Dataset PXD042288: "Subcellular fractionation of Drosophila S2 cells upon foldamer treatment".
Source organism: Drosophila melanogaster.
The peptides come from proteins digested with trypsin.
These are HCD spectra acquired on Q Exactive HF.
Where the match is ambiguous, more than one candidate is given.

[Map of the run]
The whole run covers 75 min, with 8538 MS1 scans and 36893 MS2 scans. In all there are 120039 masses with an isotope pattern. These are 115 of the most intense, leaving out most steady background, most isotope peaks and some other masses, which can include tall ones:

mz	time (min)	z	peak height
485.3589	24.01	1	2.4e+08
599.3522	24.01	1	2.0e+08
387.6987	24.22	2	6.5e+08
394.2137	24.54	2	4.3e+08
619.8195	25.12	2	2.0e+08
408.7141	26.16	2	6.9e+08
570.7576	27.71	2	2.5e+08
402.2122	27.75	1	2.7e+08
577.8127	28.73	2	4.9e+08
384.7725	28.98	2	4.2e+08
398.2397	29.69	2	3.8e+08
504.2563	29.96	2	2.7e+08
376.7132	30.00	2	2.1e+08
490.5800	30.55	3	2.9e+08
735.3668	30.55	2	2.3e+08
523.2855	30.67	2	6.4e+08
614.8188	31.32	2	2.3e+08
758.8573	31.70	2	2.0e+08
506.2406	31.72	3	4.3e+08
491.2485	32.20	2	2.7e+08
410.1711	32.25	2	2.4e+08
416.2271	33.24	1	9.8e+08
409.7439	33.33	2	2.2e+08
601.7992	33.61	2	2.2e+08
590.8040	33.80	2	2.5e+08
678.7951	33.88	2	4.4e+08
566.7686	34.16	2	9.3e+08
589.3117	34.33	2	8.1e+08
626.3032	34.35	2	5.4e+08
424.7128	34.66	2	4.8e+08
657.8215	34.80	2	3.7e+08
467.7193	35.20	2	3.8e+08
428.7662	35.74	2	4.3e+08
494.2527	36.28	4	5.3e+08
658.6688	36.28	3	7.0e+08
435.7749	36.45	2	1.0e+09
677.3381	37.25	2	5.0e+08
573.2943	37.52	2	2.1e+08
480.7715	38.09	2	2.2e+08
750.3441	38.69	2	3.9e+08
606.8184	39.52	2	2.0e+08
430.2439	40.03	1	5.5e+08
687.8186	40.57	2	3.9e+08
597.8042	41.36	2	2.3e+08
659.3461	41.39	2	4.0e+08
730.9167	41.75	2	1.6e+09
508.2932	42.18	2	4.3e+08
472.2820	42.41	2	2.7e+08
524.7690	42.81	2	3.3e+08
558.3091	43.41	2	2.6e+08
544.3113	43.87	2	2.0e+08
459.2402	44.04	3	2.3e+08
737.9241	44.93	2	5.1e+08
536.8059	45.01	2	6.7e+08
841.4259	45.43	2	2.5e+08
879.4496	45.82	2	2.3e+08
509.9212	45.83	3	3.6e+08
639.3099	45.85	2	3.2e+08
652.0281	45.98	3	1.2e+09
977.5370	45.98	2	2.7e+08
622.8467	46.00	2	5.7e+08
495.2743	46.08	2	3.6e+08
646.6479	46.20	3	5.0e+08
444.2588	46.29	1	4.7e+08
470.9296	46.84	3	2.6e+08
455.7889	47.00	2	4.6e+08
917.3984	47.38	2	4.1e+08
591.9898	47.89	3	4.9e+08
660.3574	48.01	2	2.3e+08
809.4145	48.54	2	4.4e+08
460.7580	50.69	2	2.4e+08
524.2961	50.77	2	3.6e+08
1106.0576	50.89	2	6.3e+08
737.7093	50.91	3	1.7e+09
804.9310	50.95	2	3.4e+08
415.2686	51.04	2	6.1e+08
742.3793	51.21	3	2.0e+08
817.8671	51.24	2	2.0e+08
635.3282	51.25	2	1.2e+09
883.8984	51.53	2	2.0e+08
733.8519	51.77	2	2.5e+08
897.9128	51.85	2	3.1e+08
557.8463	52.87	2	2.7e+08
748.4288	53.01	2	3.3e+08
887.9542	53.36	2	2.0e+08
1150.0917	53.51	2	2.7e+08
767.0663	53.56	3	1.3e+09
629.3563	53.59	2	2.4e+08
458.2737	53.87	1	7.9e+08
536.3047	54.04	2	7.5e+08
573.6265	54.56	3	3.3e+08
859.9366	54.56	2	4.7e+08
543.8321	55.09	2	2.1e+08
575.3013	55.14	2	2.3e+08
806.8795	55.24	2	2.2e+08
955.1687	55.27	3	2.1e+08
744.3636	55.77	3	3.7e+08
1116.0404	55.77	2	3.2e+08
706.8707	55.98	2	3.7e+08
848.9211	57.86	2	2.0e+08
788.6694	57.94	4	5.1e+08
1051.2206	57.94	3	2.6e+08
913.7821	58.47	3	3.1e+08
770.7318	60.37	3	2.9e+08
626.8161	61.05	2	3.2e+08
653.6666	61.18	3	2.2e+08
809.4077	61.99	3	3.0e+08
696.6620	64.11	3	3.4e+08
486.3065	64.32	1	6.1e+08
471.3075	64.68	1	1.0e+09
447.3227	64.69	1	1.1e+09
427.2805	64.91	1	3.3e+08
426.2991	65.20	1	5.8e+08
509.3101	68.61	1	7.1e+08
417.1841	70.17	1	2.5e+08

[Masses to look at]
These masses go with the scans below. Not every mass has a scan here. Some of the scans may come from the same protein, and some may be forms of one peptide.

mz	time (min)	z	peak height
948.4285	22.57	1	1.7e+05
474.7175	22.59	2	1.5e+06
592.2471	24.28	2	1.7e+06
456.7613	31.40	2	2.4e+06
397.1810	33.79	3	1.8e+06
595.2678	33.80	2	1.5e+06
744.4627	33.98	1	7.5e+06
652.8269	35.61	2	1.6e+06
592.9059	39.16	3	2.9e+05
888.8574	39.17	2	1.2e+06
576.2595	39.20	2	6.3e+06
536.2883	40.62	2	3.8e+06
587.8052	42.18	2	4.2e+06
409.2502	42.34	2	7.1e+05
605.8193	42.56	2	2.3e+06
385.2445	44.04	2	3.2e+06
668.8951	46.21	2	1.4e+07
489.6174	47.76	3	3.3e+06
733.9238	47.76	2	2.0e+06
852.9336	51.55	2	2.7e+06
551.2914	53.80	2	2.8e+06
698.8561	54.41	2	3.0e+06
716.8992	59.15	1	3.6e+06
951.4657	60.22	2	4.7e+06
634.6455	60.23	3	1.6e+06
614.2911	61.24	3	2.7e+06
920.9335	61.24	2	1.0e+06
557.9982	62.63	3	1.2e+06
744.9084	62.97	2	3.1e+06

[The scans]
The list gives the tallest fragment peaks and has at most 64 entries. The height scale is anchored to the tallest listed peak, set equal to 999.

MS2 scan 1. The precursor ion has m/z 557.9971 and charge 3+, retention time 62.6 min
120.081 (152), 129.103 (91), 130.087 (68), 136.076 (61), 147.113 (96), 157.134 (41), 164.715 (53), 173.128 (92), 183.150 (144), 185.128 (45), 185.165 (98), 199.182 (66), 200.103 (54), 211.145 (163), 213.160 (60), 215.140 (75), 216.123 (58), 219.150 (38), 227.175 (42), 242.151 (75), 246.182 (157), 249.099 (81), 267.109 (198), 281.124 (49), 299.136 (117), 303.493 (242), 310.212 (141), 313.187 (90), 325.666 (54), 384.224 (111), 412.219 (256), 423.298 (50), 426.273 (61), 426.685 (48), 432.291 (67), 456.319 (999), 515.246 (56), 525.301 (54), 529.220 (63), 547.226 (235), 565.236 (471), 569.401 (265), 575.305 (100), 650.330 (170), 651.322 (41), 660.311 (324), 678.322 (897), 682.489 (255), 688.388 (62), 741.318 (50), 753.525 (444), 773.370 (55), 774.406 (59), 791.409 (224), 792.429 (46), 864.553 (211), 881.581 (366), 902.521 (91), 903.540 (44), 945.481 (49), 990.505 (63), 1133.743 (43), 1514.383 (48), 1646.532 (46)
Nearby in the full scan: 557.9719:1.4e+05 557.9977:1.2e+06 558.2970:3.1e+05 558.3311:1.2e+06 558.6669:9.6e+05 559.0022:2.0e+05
Peptide call: EHPSNILQALLPLVK (near certain)
From: tRNA (adenine(58)-N(1))-methyltransferase non-catalytic subunit TRM6 (Trmt6, Q8MS69)
Assigned peaks: 147.113 (y1); 246.182 (y2); 456.319 (y4); 569.401 (y5); 682.489 (y6); 753.525 (y7); 881.581 (y8); 267.109 (b2); 565.236 (b5); 678.322 (b6); 791.409 (b7); 990.505 (b9); 129.103 (y1-H2O); 130.087 (y1-NH3); 864.553 (y8-NH3); 249.099 (b2-H2O); 547.226 (b5-H2O); 660.311 (b6-H2O); 650.330 (a6); 157.134 (AL-CO internal); 183.150 (LP-CO internal); 185.128 (AL internal); 185.165 (LV-CO internal); 199.182 (IL-CO internal); 200.103 (QA internal); 211.145 (LP internal); 213.160 (LV internal); 227.175 (IL internal); 242.151 (LQ internal); 281.124 (PSN-H2O internal); 299.136 (PSN internal); 310.212 (PLV internal); 313.187 (LQA internal); 412.219 (PSNI internal); 423.298 (LPLV internal); 426.273 (ILQA internal); 525.301 (PSNIL internal)

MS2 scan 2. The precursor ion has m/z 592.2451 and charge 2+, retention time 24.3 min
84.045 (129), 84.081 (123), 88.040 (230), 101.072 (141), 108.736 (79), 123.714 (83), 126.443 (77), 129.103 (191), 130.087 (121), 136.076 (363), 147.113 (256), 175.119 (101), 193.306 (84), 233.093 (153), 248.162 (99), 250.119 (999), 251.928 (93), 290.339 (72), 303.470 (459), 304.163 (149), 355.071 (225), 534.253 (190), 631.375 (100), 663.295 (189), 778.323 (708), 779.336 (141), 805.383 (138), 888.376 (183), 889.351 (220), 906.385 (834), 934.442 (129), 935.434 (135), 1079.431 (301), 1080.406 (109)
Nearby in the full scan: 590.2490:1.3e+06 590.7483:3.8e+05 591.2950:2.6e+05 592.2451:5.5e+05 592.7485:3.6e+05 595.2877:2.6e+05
Peptide call: NYQDETEER (near certain)
From: Cathepsin L1 (CtsL1, Q95029)
Assigned peaks: 175.119 (y1); 304.163 (y2); 534.253 (y4); 663.295 (y5); 778.323 (y6); 906.385 (y7); 888.376 (y7-H2O); 889.351 (y7-NH3); 250.119 (a2); 84.045 (imm. E-H2O); 88.040 (imm. D); 101.072 (imm. Q); 136.076 (imm. Y)

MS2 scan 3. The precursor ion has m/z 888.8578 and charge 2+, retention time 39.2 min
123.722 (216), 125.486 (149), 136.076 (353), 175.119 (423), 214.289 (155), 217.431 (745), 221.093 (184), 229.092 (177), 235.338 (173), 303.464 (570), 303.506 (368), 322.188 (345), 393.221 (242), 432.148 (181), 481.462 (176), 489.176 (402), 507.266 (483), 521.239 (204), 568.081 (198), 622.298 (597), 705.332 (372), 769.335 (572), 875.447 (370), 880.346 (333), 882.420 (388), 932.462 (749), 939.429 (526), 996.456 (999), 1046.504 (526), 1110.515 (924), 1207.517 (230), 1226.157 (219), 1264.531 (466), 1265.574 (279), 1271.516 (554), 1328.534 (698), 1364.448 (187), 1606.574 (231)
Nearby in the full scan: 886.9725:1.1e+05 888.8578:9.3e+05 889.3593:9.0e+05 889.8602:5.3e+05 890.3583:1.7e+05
Peptide call: YGNNGC[+58.0055]NGGLM[+15.9949]DNAFR (very likely)
From: Cathepsin L1 (CtsL1, Q95029)
Assigned peaks: 175.119 (y1); 322.188 (y2); 393.221 (y3); 507.266 (y4); 622.298 (y5); 769.335 (y6); 882.420 (y7); 939.429 (y8); 996.456 (y9); 1110.515 (y10); 1271.516 (y11); 1328.534 (y12); 221.093 (b2); 705.332 (y6-CH4SO); 932.462 (y9-CH4SO); 1046.504 (y10-CH4SO); 1207.517 (y11-CH4SO); 1264.531 (y12-CH4SO); 432.148 (b4-NH3); 489.176 (b5-NH3); 880.346 (parent-NH3++); 229.092 (NN internal); 136.076 (imm. Y)

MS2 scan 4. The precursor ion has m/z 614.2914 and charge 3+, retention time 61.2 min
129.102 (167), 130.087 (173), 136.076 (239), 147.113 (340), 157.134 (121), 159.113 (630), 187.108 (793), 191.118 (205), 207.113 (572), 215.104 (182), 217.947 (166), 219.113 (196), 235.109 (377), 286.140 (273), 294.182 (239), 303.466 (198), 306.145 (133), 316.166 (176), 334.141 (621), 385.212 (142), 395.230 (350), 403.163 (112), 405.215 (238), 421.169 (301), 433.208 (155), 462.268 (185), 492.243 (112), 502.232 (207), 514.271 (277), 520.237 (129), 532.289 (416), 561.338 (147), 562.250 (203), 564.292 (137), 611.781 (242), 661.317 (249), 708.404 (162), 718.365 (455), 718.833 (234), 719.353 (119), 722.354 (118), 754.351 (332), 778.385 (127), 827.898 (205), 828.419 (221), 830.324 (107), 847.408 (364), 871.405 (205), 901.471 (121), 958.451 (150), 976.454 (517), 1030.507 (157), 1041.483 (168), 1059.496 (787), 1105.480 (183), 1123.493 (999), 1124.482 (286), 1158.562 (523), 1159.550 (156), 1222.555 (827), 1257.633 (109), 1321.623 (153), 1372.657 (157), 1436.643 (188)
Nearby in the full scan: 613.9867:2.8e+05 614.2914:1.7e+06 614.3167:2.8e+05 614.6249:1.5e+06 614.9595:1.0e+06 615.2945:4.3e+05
Peptide call: VSFADVVM(+15.99)EEWHTFK (near certain)
From: Cathepsin L1 (CtsL1, Q95029)
Assigned peaks: 147.113 (y1); 294.182 (y2); 395.230 (y3); 532.289 (y4); 847.408 (y6); 976.454 (y7); 562.250 (y8++); 1222.555 (y9); 611.781 (y9++); 1321.623 (y10); 661.317 (y10++); 1436.643 (y11); 718.833 (y11++); 754.351 (y12++); 827.898 (y13++); 871.405 (y14++); 187.108 (b2); 405.215 (b4); 520.237 (b5); 718.365 (b7); 1123.493 (b10); 129.102 (y1-H2O); 130.087 (y1-NH3); 514.271 (y4-H2O); 958.451 (y7-H2O); 1059.496 (y8-CH4SO); 1158.562 (y9-CH4SO); 1257.633 (y10-CH4SO); 1372.657 (y11-CH4SO); 722.354 (y12-CH4SO++); 316.166 (b3-H2O); 502.232 (b5-H2O); 1105.480 (b10-H2O); 159.113 (a2); 492.243 (a5); 191.118 (FA-CO internal); 207.113 (SF-CO internal); 215.104 (DV internal); 219.113 (FA internal); 235.109 (SF internal); 286.140 (ADV internal); 306.145 (SFA internal); 334.141 (FAD internal); 385.212 (ADVV internal); 421.169 (SFAD internal); 433.208 (FADV internal)

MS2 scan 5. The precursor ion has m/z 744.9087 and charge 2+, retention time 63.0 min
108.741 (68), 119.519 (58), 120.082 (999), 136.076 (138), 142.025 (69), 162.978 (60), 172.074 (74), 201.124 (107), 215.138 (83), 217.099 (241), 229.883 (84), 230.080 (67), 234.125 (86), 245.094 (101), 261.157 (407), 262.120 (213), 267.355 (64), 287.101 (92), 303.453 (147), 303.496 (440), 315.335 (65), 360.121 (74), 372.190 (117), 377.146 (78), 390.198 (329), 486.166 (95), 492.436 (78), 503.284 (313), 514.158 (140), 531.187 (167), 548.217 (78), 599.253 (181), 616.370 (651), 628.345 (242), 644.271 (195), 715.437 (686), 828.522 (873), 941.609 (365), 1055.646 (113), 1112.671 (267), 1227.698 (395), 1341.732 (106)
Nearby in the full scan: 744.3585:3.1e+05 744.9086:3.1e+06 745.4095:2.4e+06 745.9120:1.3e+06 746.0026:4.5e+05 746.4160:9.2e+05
Peptide call: FNDGNLLVLLEGGK (near certain)
From: Xaa-Pro dipeptidase (Dip-C, Q9VG79)
Assigned peaks: 261.157 (y3); 390.198 (y4); 503.284 (y5); 616.370 (y6); 715.437 (y7); 828.522 (y8); 941.609 (y9); 1055.646 (y10); 1112.671 (y11); 1227.698 (y12); 1341.732 (y13); 262.120 (b2); 377.146 (b3); 548.217 (b5); 372.190 (y4-H2O); 245.094 (b2-NH3); 360.121 (b3-NH3); 531.187 (b5-NH3); 644.271 (b6-NH3); 234.125 (a2); 230.080 (ND internal); 287.101 (NDG internal); 120.082 (imm. F)

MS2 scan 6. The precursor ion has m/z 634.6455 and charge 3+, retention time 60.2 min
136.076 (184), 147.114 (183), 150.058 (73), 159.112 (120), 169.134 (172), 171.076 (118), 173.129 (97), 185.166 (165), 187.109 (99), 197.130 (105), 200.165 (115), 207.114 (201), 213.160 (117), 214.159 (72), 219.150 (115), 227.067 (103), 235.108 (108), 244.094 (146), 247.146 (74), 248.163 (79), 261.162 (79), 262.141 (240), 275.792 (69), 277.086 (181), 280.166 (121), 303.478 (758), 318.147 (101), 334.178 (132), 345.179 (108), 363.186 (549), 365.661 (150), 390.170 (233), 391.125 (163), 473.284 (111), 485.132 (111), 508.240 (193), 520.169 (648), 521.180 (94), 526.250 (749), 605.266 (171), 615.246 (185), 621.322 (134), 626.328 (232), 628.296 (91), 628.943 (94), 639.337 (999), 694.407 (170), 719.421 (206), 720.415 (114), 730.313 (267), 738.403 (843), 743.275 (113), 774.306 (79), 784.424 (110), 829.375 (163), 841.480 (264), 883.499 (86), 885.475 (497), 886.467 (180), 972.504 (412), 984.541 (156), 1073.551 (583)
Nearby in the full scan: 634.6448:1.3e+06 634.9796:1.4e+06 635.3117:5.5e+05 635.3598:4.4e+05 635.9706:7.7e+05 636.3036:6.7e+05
Peptide call: DQM(+15.99)ELPVTSFVIYTDK (near certain)
From: Proteasome assembly chaperone 1 (PSMG1, Q9VNI4)
Assigned peaks: 147.114 (y1); 262.141 (y2); 363.186 (y3); 526.250 (y4); 639.337 (y5); 738.403 (y6); 885.475 (y7); 972.504 (y8); 1073.551 (y9); 244.094 (b2); 391.125 (b3); 520.169 (b4); 730.313 (b6); 829.375 (b7); 345.179 (y3-H2O); 508.240 (y4-H2O); 621.322 (y5-H2O); 626.328 (y11-H2O++); 227.067 (b2-NH3); 615.246 (b5-H2O); 169.134 (PV-CO internal); 185.166 (VI-CO internal); 197.130 (PV internal); 207.114 (SF-CO internal); 213.160 (VI internal); 219.150 (FV-CO internal); 235.108 (SF internal); 247.146 (FV internal); 277.086 (M(+15.99)E internal); 334.178 (SFV internal); 390.170 (M(+15.99)EL internal); 136.076 (imm. Y)

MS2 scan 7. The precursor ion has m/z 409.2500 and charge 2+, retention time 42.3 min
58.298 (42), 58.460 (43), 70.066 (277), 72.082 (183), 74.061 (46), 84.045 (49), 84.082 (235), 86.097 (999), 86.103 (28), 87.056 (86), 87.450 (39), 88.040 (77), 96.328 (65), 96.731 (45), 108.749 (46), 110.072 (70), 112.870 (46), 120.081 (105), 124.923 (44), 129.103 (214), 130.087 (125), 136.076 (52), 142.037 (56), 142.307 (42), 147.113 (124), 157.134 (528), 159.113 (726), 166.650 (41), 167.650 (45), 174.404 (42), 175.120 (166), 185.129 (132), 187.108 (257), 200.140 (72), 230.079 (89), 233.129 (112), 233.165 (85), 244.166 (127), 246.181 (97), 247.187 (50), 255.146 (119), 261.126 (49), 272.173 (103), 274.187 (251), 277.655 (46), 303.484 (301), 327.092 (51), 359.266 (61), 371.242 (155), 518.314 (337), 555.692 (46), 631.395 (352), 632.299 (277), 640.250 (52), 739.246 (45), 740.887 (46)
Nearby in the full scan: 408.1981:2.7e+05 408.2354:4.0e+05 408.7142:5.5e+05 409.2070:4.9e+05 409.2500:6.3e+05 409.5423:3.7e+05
Peptide call: SVLFVPR (near certain)
From: Xaa-Pro dipeptidase (Dip-C, Q9VG79)
Assigned peaks: 175.120 (y1); 272.173 (y2); 371.242 (y3); 518.314 (y4); 631.395 (y5); 187.108 (b2); 255.146 (y2-NH3); 159.113 (a2); 70.066 (imm. P); 72.082 (imm. V); 86.097 (imm. L/I); 120.081 (imm. F)

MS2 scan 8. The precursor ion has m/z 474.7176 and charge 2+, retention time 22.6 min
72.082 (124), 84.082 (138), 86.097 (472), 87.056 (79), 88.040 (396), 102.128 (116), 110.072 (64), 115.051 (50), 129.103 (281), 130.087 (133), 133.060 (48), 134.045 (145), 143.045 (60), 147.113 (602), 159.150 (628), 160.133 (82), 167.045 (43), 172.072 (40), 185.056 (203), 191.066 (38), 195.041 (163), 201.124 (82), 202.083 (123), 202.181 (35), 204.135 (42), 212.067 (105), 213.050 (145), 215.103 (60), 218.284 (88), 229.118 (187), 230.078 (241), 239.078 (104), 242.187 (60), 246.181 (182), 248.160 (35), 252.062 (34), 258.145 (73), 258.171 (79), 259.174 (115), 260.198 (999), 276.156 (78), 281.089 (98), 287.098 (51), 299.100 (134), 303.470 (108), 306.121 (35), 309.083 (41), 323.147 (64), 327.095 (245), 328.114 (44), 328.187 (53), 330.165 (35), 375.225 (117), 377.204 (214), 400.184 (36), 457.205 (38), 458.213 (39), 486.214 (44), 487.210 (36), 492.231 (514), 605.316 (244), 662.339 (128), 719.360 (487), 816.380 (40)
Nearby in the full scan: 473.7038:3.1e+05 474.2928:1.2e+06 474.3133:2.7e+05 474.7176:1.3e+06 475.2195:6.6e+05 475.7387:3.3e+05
Peptide call: DNGGIDTEK (near certain)
From: Cathepsin L1 (CtsL1, Q95029)
Assigned peaks: 147.113 (y1); 276.156 (y2); 377.204 (y3); 492.231 (y4); 605.316 (y5); 662.339 (y6); 719.360 (y7); 230.078 (b2); 287.098 (b3); 457.205 (b5); 129.103 (y1-H2O); 130.087 (y1-NH3); 258.145 (y2-H2O); 816.380 (y8-NH3); 212.067 (b2-H2O); 213.050 (b2-NH3); 327.095 (b4-NH3); 88.040 (a1); 202.083 (a2); 115.051 (GG internal); 172.072 (NG internal); 201.124 (ID-CO internal); 229.118 (ID internal); 330.165 (IDT internal); 84.082 (imm. K-NH3); 86.097 (imm. L/I); 87.056 (imm. N)

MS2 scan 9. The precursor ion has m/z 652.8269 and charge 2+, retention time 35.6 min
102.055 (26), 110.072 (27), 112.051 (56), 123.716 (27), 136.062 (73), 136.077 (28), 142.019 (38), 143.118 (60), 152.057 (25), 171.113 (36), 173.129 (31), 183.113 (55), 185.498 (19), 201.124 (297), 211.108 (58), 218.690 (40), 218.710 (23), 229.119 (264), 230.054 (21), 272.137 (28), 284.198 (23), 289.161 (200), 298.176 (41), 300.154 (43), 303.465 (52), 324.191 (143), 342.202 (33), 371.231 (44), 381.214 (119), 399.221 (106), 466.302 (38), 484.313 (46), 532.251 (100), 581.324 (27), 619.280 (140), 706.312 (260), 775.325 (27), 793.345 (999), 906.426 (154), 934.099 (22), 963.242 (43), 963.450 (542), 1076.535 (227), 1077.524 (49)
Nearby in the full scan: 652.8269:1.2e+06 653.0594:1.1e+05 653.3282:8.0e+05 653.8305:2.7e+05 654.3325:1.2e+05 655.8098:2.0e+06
Peptide call: EVLGISSSGADNR (near certain)
From: tRNA (adenine(58)-N(1))-methyltransferase non-catalytic subunit TRM6 (Trmt6, Q8MS69)
Assigned peaks: 289.161 (y2); 532.251 (y5); 619.280 (y6); 706.312 (y7); 793.345 (y8); 906.426 (y9); 963.450 (y10); 1076.535 (y11); 229.119 (b2); 342.202 (b3); 399.221 (b4); 272.137 (y2-NH3); 211.108 (b2-H2O); 324.191 (b3-H2O); 381.214 (b4-H2O); 102.055 (a1); 201.124 (a2); 371.231 (a4); 143.118 (LG-CO internal); 171.113 (LG internal); 284.198 (LGI internal)

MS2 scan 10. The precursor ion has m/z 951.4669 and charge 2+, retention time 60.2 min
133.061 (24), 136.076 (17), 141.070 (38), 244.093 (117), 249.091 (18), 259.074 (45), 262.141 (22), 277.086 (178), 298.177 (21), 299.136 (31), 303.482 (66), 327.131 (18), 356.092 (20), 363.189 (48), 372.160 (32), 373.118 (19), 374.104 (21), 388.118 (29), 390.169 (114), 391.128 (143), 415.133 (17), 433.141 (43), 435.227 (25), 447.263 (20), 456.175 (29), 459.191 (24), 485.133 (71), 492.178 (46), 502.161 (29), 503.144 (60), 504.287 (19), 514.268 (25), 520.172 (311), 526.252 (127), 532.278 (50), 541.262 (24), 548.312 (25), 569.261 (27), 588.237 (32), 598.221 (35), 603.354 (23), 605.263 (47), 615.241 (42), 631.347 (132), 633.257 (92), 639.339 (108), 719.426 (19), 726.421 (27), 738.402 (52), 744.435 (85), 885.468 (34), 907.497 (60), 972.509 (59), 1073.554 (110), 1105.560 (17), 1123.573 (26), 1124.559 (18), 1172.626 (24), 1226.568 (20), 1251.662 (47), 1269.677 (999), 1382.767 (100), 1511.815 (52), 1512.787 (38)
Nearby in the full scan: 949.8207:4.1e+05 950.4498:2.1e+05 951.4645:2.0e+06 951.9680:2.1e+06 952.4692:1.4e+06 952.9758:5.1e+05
The same neutral mass as scan 6, at another charge and at about the same time. Shared peaks include that scan's y2, y3, y4, y5, y6, y7, y8 and y9.
Peptide call: DQM(+15.99)ELPVTSFVIYTDK (near certain)
From: Proteasome assembly chaperone 1 (PSMG1, Q9VNI4)
Assigned peaks: 262.141 (y2); 363.189 (y3); 526.252 (y4); 639.339 (y5); 738.402 (y6); 885.468 (y7); 972.509 (y8); 1073.554 (y9); 1172.626 (y10); 1269.677 (y11); 1382.767 (y12); 1511.815 (y13); 244.093 (b2); 391.128 (b3); 520.172 (b4); 633.257 (b5); 1251.662 (y11-H2O); 327.131 (b3-CH4SO); 373.118 (b3-H2O); 374.104 (b3-NH3); 456.175 (b4-CH4SO); 502.161 (b4-H2O); 503.144 (b4-NH3); 569.261 (b5-CH4SO); 615.241 (b5-H2O); 492.178 (a4); 605.263 (a5); 249.091 (M(+15.99)E-CO internal); 259.074 (M(+15.99)E-H2O internal); 277.086 (M(+15.99)E internal); 298.177 (PVT internal); 372.160 (M(+15.99)EL-H2O internal); 390.169 (M(+15.99)EL internal); 435.227 (VTSF internal); 447.263 (SFVI internal); 532.278 (PVTSF internal); 631.347 (PVTSFV internal); 136.076 (imm. Y)

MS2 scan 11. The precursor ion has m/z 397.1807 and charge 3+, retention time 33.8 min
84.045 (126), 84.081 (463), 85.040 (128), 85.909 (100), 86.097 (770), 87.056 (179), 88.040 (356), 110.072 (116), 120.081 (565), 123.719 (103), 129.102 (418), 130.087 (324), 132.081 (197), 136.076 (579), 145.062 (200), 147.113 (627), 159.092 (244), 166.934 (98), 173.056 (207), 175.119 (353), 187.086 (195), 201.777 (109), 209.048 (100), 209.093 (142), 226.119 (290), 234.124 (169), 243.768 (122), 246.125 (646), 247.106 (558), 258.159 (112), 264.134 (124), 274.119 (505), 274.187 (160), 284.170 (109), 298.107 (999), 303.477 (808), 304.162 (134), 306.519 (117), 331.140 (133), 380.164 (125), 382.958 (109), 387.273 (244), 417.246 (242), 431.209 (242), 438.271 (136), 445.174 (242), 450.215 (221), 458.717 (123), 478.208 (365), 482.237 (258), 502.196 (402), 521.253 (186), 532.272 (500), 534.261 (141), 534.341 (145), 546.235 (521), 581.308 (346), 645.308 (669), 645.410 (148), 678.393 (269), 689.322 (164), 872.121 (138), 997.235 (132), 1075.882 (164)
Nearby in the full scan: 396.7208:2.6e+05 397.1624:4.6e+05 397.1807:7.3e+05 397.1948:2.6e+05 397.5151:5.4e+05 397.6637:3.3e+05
Peptide call: DGVSWVDM(+15.99)HK (near certain)
From: Xaa-Pro dipeptidase (Dip-C, Q9VG79)
Assigned peaks: 147.113 (y1); 284.170 (y2); 431.209 (y3); 546.235 (y4); 645.308 (y5); 173.056 (b2); 129.102 (y1-H2O); 130.087 (y1-NH3); 482.237 (y4-CH4SO); 581.308 (y5-CH4SO); 88.040 (a1); 145.062 (a2); 84.081 (imm. K-NH3); 110.072 (imm. H); 159.092 (imm. W)

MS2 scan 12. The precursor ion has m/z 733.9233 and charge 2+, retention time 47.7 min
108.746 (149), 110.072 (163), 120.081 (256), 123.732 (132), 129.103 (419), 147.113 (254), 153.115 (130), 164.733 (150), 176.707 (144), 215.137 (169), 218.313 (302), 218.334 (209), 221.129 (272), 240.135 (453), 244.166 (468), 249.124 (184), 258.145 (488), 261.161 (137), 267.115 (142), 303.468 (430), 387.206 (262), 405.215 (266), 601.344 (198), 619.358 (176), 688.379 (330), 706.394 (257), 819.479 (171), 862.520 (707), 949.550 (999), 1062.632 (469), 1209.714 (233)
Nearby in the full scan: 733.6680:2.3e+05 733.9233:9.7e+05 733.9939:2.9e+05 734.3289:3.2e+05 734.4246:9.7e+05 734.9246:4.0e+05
Peptide call: GVTFISPAHVTLPK (very likely)
From: Cathepsin L1 (CtsL1, Q95029)
Assigned peaks: 147.113 (y1); 244.166 (y2); 862.520 (y8); 949.550 (y9); 1062.632 (y10); 1209.714 (y11); 258.145 (b3); 405.215 (b4); 240.135 (b3-H2O); 387.206 (b4-H2O); 129.103 (a2); 215.137 (TL internal); 221.129 (TF-CO internal); 249.124 (TF internal); 261.161 (FI internal); 619.358 (PAHVTL internal); 110.072 (imm. H); 120.081 (imm. F)

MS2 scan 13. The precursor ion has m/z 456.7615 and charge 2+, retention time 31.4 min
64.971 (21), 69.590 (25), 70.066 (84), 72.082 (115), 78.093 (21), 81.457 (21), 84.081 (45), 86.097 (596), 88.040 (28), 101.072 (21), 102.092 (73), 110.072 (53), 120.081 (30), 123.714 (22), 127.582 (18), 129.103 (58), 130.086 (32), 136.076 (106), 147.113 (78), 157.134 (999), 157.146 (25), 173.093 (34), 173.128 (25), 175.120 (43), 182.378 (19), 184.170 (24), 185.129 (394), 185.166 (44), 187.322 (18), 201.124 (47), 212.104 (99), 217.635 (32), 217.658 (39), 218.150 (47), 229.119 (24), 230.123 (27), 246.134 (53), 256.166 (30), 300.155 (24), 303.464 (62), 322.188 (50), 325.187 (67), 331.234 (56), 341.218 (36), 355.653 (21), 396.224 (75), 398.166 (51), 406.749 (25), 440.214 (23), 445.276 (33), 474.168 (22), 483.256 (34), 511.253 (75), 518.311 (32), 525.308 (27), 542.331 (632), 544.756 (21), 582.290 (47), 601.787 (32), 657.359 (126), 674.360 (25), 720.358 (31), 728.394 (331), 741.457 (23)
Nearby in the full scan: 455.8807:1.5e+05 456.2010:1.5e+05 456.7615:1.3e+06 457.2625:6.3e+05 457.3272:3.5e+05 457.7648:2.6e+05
Peptide call: ALADPNIAK (near certain)
From: Xaa-Pro dipeptidase (Dip-C, Q9VG79)
Assigned peaks: 147.113 (y1); 218.150 (y2); 331.234 (y3); 445.276 (y4); 542.331 (y5); 657.359 (y6); 728.394 (y7); 185.129 (b2); 256.166 (b3); 582.290 (b6); 129.103 (y1-H2O); 130.086 (y1-NH3); 201.124 (y2-NH3); 525.308 (y5-NH3); 157.134 (a2); 212.104 (PN internal); 300.155 (LAD internal); 325.187 (PNI internal); 396.224 (PNIA internal); 398.166 (ADPN internal); 440.214 (DPNI internal); 70.066 (imm. P); 84.081 (imm. K-NH3); 86.097 (imm. L/I); 88.040 (imm. D)

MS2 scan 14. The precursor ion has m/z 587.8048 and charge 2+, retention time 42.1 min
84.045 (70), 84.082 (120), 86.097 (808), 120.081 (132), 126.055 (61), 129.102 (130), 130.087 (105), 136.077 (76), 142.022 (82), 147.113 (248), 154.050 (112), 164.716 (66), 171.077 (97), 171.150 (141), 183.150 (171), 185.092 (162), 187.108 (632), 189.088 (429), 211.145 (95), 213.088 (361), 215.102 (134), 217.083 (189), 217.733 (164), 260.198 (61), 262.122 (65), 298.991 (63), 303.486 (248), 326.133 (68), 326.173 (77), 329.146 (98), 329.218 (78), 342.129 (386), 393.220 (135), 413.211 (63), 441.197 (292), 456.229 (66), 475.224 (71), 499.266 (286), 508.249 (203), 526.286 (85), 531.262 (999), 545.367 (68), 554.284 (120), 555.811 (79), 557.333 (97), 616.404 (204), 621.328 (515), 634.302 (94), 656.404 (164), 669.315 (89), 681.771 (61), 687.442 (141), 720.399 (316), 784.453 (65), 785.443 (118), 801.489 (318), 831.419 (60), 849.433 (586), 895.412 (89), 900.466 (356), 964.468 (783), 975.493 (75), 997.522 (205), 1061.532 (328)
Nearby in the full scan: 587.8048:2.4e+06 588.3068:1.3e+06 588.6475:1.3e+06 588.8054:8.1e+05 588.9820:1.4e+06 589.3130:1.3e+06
Peptide call: IPDEVIDM(+15.99)VK (near certain)
From: U6 snRNA-associated Sm-like protein LSm4 (LSM4, Q8IGS9)
Assigned peaks: 147.113 (y1); 393.220 (y3); 508.249 (y4); 621.328 (y5); 720.399 (y6); 849.433 (y7); 964.468 (y8); 1061.532 (y9); 531.262 (y9++); 211.145 (b2); 326.173 (b3); 554.284 (b5); 129.102 (y1-H2O); 130.087 (y1-NH3); 329.218 (y3-CH4SO); 557.333 (y5-CH4SO); 656.404 (y6-CH4SO); 785.443 (y7-CH4SO); 831.419 (y7-H2O); 900.466 (y8-CH4SO); 997.522 (y9-CH4SO); 499.266 (y9-CH4SO++); 183.150 (a2); 526.286 (a5); 555.811 (parent-CH4SO++); 185.092 (PD-CO internal); 213.088 (PD internal); 342.129 (PDE internal); 441.197 (PDEV internal); 475.224 (VIDM(+15.99) internal); 669.315 (PDEVID internal); 84.045 (imm. E-H2O); 84.082 (imm. K-NH3); 86.097 (imm. L/I)

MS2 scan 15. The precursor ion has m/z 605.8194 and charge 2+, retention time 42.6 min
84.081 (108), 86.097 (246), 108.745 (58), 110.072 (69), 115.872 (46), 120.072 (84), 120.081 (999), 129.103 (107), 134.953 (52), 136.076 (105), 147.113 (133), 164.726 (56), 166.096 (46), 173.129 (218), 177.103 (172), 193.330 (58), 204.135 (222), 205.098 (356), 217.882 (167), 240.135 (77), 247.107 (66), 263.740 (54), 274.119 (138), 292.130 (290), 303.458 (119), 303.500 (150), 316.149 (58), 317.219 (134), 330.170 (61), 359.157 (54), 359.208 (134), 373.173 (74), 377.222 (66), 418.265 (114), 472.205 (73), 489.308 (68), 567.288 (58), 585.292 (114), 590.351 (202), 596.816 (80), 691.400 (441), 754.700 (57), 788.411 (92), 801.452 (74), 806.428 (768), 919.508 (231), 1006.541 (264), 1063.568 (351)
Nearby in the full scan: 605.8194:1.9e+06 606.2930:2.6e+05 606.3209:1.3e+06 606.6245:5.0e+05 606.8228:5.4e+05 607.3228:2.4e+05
Peptide call: FGSLDTTATLGK (near certain)
From: tRNA (adenine(58)-N(1))-methyltransferase non-catalytic subunit TRM6 (Trmt6, Q8MS69)
Assigned peaks: 147.113 (y1); 204.135 (y2); 317.219 (y3); 418.265 (y4); 489.308 (y5); 590.351 (y6); 691.400 (y7); 806.428 (y8); 919.508 (y9); 1006.541 (y10); 1063.568 (y11); 205.098 (b2); 292.130 (b3); 129.103 (y1-H2O); 788.411 (y8-H2O); 274.119 (b3-H2O); 177.103 (a2); 596.816 (parent-H2O++); 316.149 (SLD internal); 373.173 (GSLD internal); 84.081 (imm. K-NH3); 86.097 (imm. L/I); 120.081 (imm. F)

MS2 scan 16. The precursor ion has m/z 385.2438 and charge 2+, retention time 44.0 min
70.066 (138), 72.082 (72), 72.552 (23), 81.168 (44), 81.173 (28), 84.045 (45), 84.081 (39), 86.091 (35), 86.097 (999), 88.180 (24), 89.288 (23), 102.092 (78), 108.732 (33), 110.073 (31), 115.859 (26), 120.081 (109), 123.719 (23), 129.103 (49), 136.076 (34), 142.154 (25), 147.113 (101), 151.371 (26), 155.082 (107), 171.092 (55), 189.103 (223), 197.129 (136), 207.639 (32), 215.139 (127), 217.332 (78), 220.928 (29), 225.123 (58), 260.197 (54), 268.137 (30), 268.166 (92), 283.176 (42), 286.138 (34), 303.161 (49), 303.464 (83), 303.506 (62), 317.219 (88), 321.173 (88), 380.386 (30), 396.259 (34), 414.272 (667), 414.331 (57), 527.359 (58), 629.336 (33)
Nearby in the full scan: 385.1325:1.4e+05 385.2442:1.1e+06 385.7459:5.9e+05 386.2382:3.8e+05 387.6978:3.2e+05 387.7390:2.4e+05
Peptide call: ELLPGLK (near certain)
From: Xaa-Pro dipeptidase (Dip-C, Q9VG79)
Assigned peaks: 147.113 (y1); 260.197 (y2); 317.219 (y3); 414.272 (y4); 207.639 (y4++); 527.359 (y5); 129.103 (y1-H2O); 396.259 (y4-H2O); 225.123 (b2-H2O); 215.139 (a2); 155.082 (PG internal); 268.166 (LPG internal); 70.066 (imm. P); 84.045 (imm. E-H2O); 84.081 (imm. K-NH3); 86.097 (imm. L/I)

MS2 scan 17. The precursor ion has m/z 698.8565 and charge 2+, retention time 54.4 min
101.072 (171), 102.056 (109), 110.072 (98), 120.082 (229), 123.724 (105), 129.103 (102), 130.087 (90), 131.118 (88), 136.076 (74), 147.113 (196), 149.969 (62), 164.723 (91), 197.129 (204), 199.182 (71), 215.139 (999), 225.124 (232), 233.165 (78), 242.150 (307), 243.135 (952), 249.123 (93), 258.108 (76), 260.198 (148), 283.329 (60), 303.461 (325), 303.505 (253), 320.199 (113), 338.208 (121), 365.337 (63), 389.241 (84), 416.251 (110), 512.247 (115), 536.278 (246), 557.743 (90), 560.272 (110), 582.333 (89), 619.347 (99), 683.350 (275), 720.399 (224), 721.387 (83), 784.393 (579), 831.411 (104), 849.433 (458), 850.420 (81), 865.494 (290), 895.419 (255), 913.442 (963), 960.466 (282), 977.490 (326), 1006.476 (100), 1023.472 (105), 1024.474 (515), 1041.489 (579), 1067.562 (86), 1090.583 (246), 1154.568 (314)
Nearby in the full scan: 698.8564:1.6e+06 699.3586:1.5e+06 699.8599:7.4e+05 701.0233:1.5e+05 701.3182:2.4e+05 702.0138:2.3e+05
Peptide call: ELLQETFM(+15.99)ELK (near certain)
From: tRNA (adenine(58)-N(1))-methyltransferase non-catalytic subunit TRM6 (Trmt6, Q8MS69)
Assigned peaks: 147.113 (y1); 260.198 (y2); 389.241 (y3); 536.278 (y4); 683.350 (y5); 784.393 (y6); 913.442 (y7); 1041.489 (y8); 1154.568 (y9); 243.135 (b2); 129.103 (y1-H2O); 130.087 (y1-NH3); 619.347 (y5-CH4SO); 720.399 (y6-CH4SO); 849.433 (y7-CH4SO); 895.419 (y7-H2O); 1024.474 (y8-NH3); 512.247 (y8-H2O++); 1090.583 (y9-CH4SO); 225.124 (b2-H2O); 338.208 (b3-H2O); 102.056 (a1); 215.139 (a2); 242.150 (LQ internal); 249.123 (TF internal); 258.108 (QE internal); 101.072 (imm. Q); 120.082 (imm. F)

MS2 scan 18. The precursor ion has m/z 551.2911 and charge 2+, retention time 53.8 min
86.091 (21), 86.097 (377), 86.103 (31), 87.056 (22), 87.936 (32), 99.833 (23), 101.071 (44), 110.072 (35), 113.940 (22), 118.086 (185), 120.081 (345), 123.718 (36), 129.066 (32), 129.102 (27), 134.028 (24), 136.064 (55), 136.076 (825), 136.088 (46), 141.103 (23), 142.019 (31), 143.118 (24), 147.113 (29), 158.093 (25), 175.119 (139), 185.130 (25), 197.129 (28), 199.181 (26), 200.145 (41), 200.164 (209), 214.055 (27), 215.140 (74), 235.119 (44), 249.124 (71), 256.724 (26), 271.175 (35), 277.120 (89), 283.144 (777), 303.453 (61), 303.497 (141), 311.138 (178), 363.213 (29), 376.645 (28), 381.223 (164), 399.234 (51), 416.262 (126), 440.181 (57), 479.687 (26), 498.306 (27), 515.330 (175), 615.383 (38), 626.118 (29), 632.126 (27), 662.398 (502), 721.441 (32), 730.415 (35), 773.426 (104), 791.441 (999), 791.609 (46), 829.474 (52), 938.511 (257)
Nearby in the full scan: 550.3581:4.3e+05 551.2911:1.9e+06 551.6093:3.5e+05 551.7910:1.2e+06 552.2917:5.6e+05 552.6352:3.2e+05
Peptide call: YFEFVQIR (near certain)
From: tRNA (adenine(58)-N(1))-methyltransferase non-catalytic subunit TRM6 (Trmt6, Q8MS69)
Assigned peaks: 175.119 (y1); 416.262 (y3); 515.330 (y4); 662.398 (y5); 791.441 (y6); 938.511 (y7); 311.138 (b2); 440.181 (b3); 158.093 (y1-NH3); 271.175 (y2-NH3); 399.234 (y3-NH3); 498.306 (y4-NH3); 773.426 (y6-H2O); 283.144 (a2); 249.124 (FE-CO internal); 277.120 (FE internal); 86.097 (imm. L/I); 101.071 (imm. Q); 120.081 (imm. F); 136.076 (imm. Y)

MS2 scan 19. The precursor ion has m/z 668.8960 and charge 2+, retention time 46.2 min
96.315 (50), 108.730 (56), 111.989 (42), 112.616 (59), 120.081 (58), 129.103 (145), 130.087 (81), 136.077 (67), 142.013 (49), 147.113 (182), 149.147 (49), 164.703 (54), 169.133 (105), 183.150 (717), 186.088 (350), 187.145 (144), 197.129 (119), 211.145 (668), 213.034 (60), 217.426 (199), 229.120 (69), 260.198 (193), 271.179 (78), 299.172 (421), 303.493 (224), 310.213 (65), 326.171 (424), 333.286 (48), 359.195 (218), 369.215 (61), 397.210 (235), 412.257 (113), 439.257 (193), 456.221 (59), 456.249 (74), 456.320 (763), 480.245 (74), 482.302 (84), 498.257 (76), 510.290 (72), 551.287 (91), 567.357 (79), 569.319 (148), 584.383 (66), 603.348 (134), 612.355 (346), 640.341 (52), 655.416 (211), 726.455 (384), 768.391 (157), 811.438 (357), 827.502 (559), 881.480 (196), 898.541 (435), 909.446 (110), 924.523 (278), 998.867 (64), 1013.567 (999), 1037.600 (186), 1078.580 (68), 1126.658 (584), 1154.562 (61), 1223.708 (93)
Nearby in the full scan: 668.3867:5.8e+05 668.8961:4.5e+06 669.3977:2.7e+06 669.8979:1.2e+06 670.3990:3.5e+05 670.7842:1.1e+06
Peptide call: LPLDATAAQPVIK (near certain)
From: Proteasome assembly chaperone 1 (PSMG1, Q9VNI4)
Assigned peaks: 147.113 (y1); 260.198 (y2); 456.320 (y4); 584.383 (y5); 655.416 (y6); 726.455 (y7); 827.502 (y8); 898.541 (y9); 1013.567 (y10); 1126.658 (y11); 1223.708 (y12); 612.355 (y12++); 211.145 (b2); 439.257 (b4); 510.290 (b5); 881.480 (b9); 129.103 (y1-H2O); 130.087 (y1-NH3); 567.357 (y5-NH3); 603.348 (y12-H2O++); 183.150 (a2); 482.302 (a5); 169.133 (PV-CO internal); 197.129 (PV internal); 229.120 (LD internal); 310.213 (PVI internal); 326.171 (PLD internal); 397.210 (PLDA internal); 498.257 (PLDAT internal)

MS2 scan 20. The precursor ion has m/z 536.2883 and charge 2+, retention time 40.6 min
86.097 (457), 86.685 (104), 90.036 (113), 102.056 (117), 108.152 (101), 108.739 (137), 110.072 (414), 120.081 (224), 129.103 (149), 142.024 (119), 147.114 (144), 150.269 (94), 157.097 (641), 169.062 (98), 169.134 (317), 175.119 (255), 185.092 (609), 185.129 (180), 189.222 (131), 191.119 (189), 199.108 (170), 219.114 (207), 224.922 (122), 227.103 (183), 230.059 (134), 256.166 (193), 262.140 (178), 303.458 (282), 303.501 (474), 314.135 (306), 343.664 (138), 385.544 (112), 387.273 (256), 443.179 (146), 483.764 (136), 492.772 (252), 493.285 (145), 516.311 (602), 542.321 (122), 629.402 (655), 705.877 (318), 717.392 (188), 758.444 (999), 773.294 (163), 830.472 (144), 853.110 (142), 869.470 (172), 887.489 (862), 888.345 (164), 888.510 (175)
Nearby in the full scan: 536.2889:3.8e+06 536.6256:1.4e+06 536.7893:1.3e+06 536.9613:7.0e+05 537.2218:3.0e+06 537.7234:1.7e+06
Peptide call: SPEEIEVLR (near certain)
From: Xaa-Pro dipeptidase (Dip-C, Q9VG79)
Assigned peaks: 175.119 (y1); 387.273 (y3); 516.311 (y4); 629.402 (y5); 758.444 (y6); 887.489 (y7); 492.772 (y8++); 185.092 (b2); 314.135 (b3); 443.179 (b4); 869.470 (y7-H2O); 483.764 (y8-H2O++); 157.097 (a2); 199.108 (PE-CO internal); 227.103 (PE internal); 86.097 (imm. L/I); 102.056 (imm. E)

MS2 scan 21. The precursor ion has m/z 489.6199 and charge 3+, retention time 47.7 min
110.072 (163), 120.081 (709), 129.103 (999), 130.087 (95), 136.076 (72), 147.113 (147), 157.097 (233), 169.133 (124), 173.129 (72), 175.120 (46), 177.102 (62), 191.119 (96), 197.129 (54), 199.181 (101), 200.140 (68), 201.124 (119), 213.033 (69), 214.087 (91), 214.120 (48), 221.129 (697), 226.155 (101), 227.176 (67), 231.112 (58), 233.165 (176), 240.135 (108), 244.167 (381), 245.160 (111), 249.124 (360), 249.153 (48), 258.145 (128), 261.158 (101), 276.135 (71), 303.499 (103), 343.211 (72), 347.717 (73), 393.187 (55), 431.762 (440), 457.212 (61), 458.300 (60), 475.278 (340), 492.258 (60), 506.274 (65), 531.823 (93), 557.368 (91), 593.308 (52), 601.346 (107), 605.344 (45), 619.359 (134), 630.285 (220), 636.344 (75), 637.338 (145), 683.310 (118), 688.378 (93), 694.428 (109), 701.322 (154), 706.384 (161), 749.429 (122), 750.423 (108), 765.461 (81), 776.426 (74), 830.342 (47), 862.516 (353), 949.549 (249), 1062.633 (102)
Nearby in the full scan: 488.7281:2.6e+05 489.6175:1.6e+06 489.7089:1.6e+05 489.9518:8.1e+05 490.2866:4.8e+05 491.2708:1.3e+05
The same neutral mass as scan 12, at another charge and at about the same time. Shared peaks include scan 12's b3, y1, y2, y8, y9 and y10.
Peptide call: GVTFISPAHVTLPK (very likely)
From: Cathepsin L1 (CtsL1, Q95029)
Assigned peaks: 147.113 (y1); 244.167 (y2); 458.300 (y4); 557.368 (y5); 694.428 (y6); 347.717 (y6++); 765.461 (y7); 862.516 (y8); 431.762 (y8++); 949.549 (y9); 475.278 (y9++); 1062.633 (y10); 531.823 (y10++); 157.097 (b2); 258.145 (b3); 130.087 (y1-NH3); 226.155 (y2-H2O); 240.135 (b3-H2O); 129.103 (a2); 173.129 (VT-CO internal); 201.124 (VT internal); 221.129 (TF-CO internal); 231.112 (TF-H2O internal); 233.165 (FI-CO internal); 249.124 (TF internal); 261.158 (FI internal); 393.187 (SPAH internal); 506.274 (PAHVT internal); 619.359 (PAHVTL internal); 110.072 (imm. H); 120.081 (imm. F)

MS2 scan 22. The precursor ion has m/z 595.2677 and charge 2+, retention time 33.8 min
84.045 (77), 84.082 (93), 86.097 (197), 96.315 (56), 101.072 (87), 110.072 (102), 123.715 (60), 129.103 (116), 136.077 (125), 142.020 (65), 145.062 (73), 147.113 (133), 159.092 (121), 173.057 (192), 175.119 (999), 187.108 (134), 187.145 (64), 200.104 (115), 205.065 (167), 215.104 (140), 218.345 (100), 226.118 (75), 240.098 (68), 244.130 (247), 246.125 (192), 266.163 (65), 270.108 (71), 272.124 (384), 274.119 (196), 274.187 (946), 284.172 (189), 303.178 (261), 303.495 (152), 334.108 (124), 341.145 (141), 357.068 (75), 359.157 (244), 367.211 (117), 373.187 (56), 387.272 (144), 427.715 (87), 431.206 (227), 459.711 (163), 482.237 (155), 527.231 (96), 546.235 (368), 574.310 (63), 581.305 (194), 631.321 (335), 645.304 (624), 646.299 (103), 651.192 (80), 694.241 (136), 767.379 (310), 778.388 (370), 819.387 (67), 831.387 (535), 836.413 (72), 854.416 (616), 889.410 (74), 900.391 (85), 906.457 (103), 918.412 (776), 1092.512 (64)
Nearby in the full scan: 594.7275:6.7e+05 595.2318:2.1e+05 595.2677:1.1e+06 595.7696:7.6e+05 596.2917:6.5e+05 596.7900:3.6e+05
The same neutral mass as scan 11, at another charge and at about the same time. Recurring here: scan 11's b2, y1, y2, y3, y4 and y5.
Peptide call: DGVSWVDM(+15.99)HK (near certain)
From: Xaa-Pro dipeptidase (Dip-C, Q9VG79)
Assigned peaks: 147.113 (y1); 284.172 (y2); 431.206 (y3); 546.235 (y4); 645.304 (y5); 831.387 (y6); 918.412 (y7); 459.711 (y7++); 173.057 (b2); 272.124 (b3); 359.157 (b4); 129.103 (y1-H2O); 266.163 (y2-H2O); 367.211 (y3-CH4SO); 482.237 (y4-CH4SO); 581.305 (y5-CH4SO); 854.416 (y7-CH4SO); 427.715 (y7-CH4SO++); 341.145 (b4-H2O); 527.231 (b5-H2O); 145.062 (a2); 244.130 (a3); 373.187 (VSW internal); 84.082 (imm. K-NH3); 110.072 (imm. H); 159.092 (imm. W)

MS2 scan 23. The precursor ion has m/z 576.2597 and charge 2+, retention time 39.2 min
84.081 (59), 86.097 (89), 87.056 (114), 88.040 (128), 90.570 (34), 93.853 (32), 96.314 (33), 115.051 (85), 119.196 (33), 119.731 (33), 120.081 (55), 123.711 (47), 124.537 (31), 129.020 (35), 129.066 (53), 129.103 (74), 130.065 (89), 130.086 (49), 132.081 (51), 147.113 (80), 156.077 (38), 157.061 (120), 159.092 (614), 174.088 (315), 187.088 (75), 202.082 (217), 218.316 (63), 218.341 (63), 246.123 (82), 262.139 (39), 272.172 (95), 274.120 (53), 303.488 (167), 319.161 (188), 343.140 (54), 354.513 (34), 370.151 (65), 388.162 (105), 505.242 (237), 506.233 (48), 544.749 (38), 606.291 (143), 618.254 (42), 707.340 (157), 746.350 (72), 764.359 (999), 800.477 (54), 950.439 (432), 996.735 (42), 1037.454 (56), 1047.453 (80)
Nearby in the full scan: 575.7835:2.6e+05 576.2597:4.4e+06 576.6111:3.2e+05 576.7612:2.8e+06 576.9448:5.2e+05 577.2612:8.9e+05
Peptide call: NSWGTTWGDK (near certain)
From: Cathepsin L1 (CtsL1, Q95029)
Assigned peaks: 147.113 (y1); 262.139 (y2); 319.161 (y3); 505.242 (y4); 606.291 (y5); 707.340 (y6); 764.359 (y7); 950.439 (y8); 202.082 (b2); 388.162 (b3); 129.103 (y1-H2O); 130.086 (y1-NH3); 746.350 (y7-H2O); 370.151 (b3-H2O); 87.056 (a1); 174.088 (a2); 246.123 (SW-CO internal); 274.120 (SW internal); 84.081 (imm. K-NH3); 88.040 (imm. D); 159.092 (imm. W)

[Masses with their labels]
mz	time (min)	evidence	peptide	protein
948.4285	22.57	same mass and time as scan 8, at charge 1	DNGGIDTEK	CtsL1
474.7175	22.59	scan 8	DNGGIDTEK	CtsL1
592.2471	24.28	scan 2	NYQDETEER	CtsL1
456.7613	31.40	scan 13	ALADPNIAK	Dip-C
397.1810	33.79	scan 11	DGVSWVDM(+15.99)HK	Dip-C
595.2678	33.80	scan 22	DGVSWVDM(+15.99)HK	Dip-C
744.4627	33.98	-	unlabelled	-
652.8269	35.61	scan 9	EVLGISSSGADNR	Trmt6
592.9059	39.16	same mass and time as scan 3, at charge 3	YGNNGC[+58.0055]NGGLM[+15.9949]DNAFR	CtsL1
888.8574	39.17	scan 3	YGNNGC[+58.0055]NGGLM[+15.9949]DNAFR	CtsL1
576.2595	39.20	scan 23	NSWGTTWGDK	CtsL1
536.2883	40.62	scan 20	SPEEIEVLR	Dip-C
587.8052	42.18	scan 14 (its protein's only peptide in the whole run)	IPDEVIDM(+15.99)VK	LSM4 (rests on one peptide)
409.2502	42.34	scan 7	SVLFVPR	Dip-C
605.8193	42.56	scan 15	FGSLDTTATLGK	Trmt6
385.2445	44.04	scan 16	ELLPGLK	Dip-C
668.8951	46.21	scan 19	LPLDATAAQPVIK	PSMG1
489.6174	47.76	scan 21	GVTFISPAHVTLPK	CtsL1
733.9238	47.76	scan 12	GVTFISPAHVTLPK	CtsL1
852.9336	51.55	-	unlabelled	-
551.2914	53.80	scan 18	YFEFVQIR	Trmt6
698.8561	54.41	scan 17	ELLQETFM(+15.99)ELK	Trmt6
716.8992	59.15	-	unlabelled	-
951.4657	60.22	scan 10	DQM(+15.99)ELPVTSFVIYTDK	PSMG1
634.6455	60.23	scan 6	DQM(+15.99)ELPVTSFVIYTDK	PSMG1
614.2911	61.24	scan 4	VSFADVVM(+15.99)EEWHTFK	CtsL1
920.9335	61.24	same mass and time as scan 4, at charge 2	VSFADVVM(+15.99)EEWHTFK	CtsL1
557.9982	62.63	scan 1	EHPSNILQALLPLVK	Trmt6
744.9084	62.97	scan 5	FNDGNLLVLLEGGK	Dip-C

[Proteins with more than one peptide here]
- Scans 1, 9, 15, 17 and 18: 5 peptides of tRNA (adenine(58)-N(1))-methyltransferase non-catalytic subunit TRM6 (Trmt6, Q8MS69). These scans cover residues 29-40, 90-102, 161-168, 362-376 and 389-399 of its 444 residues.
- Scans 2, 3, 4, 8, 12, 21 and 23: 6 peptides of Cathepsin L1 (CtsL1, Q95029). These scans cover residues 49-63, 69-77, 143-156, 213-228, 232-240 and 338-347 of its 371 residues.
- Scans 5, 7, 11, 13, 16, 20 and 22: 6 peptides of Xaa-Pro dipeptidase (Dip-C, Q9VG79). These scans cover residues 31-51, 96-102, 191-199, 325-334 and 429-437 of its 491 residues.
- Scans 6, 10 and 19: 2 peptides of Proteasome assembly chaperone 1 (PSMG1, Q9VNI4). These scans cover residues 182-210 of its 235 residues.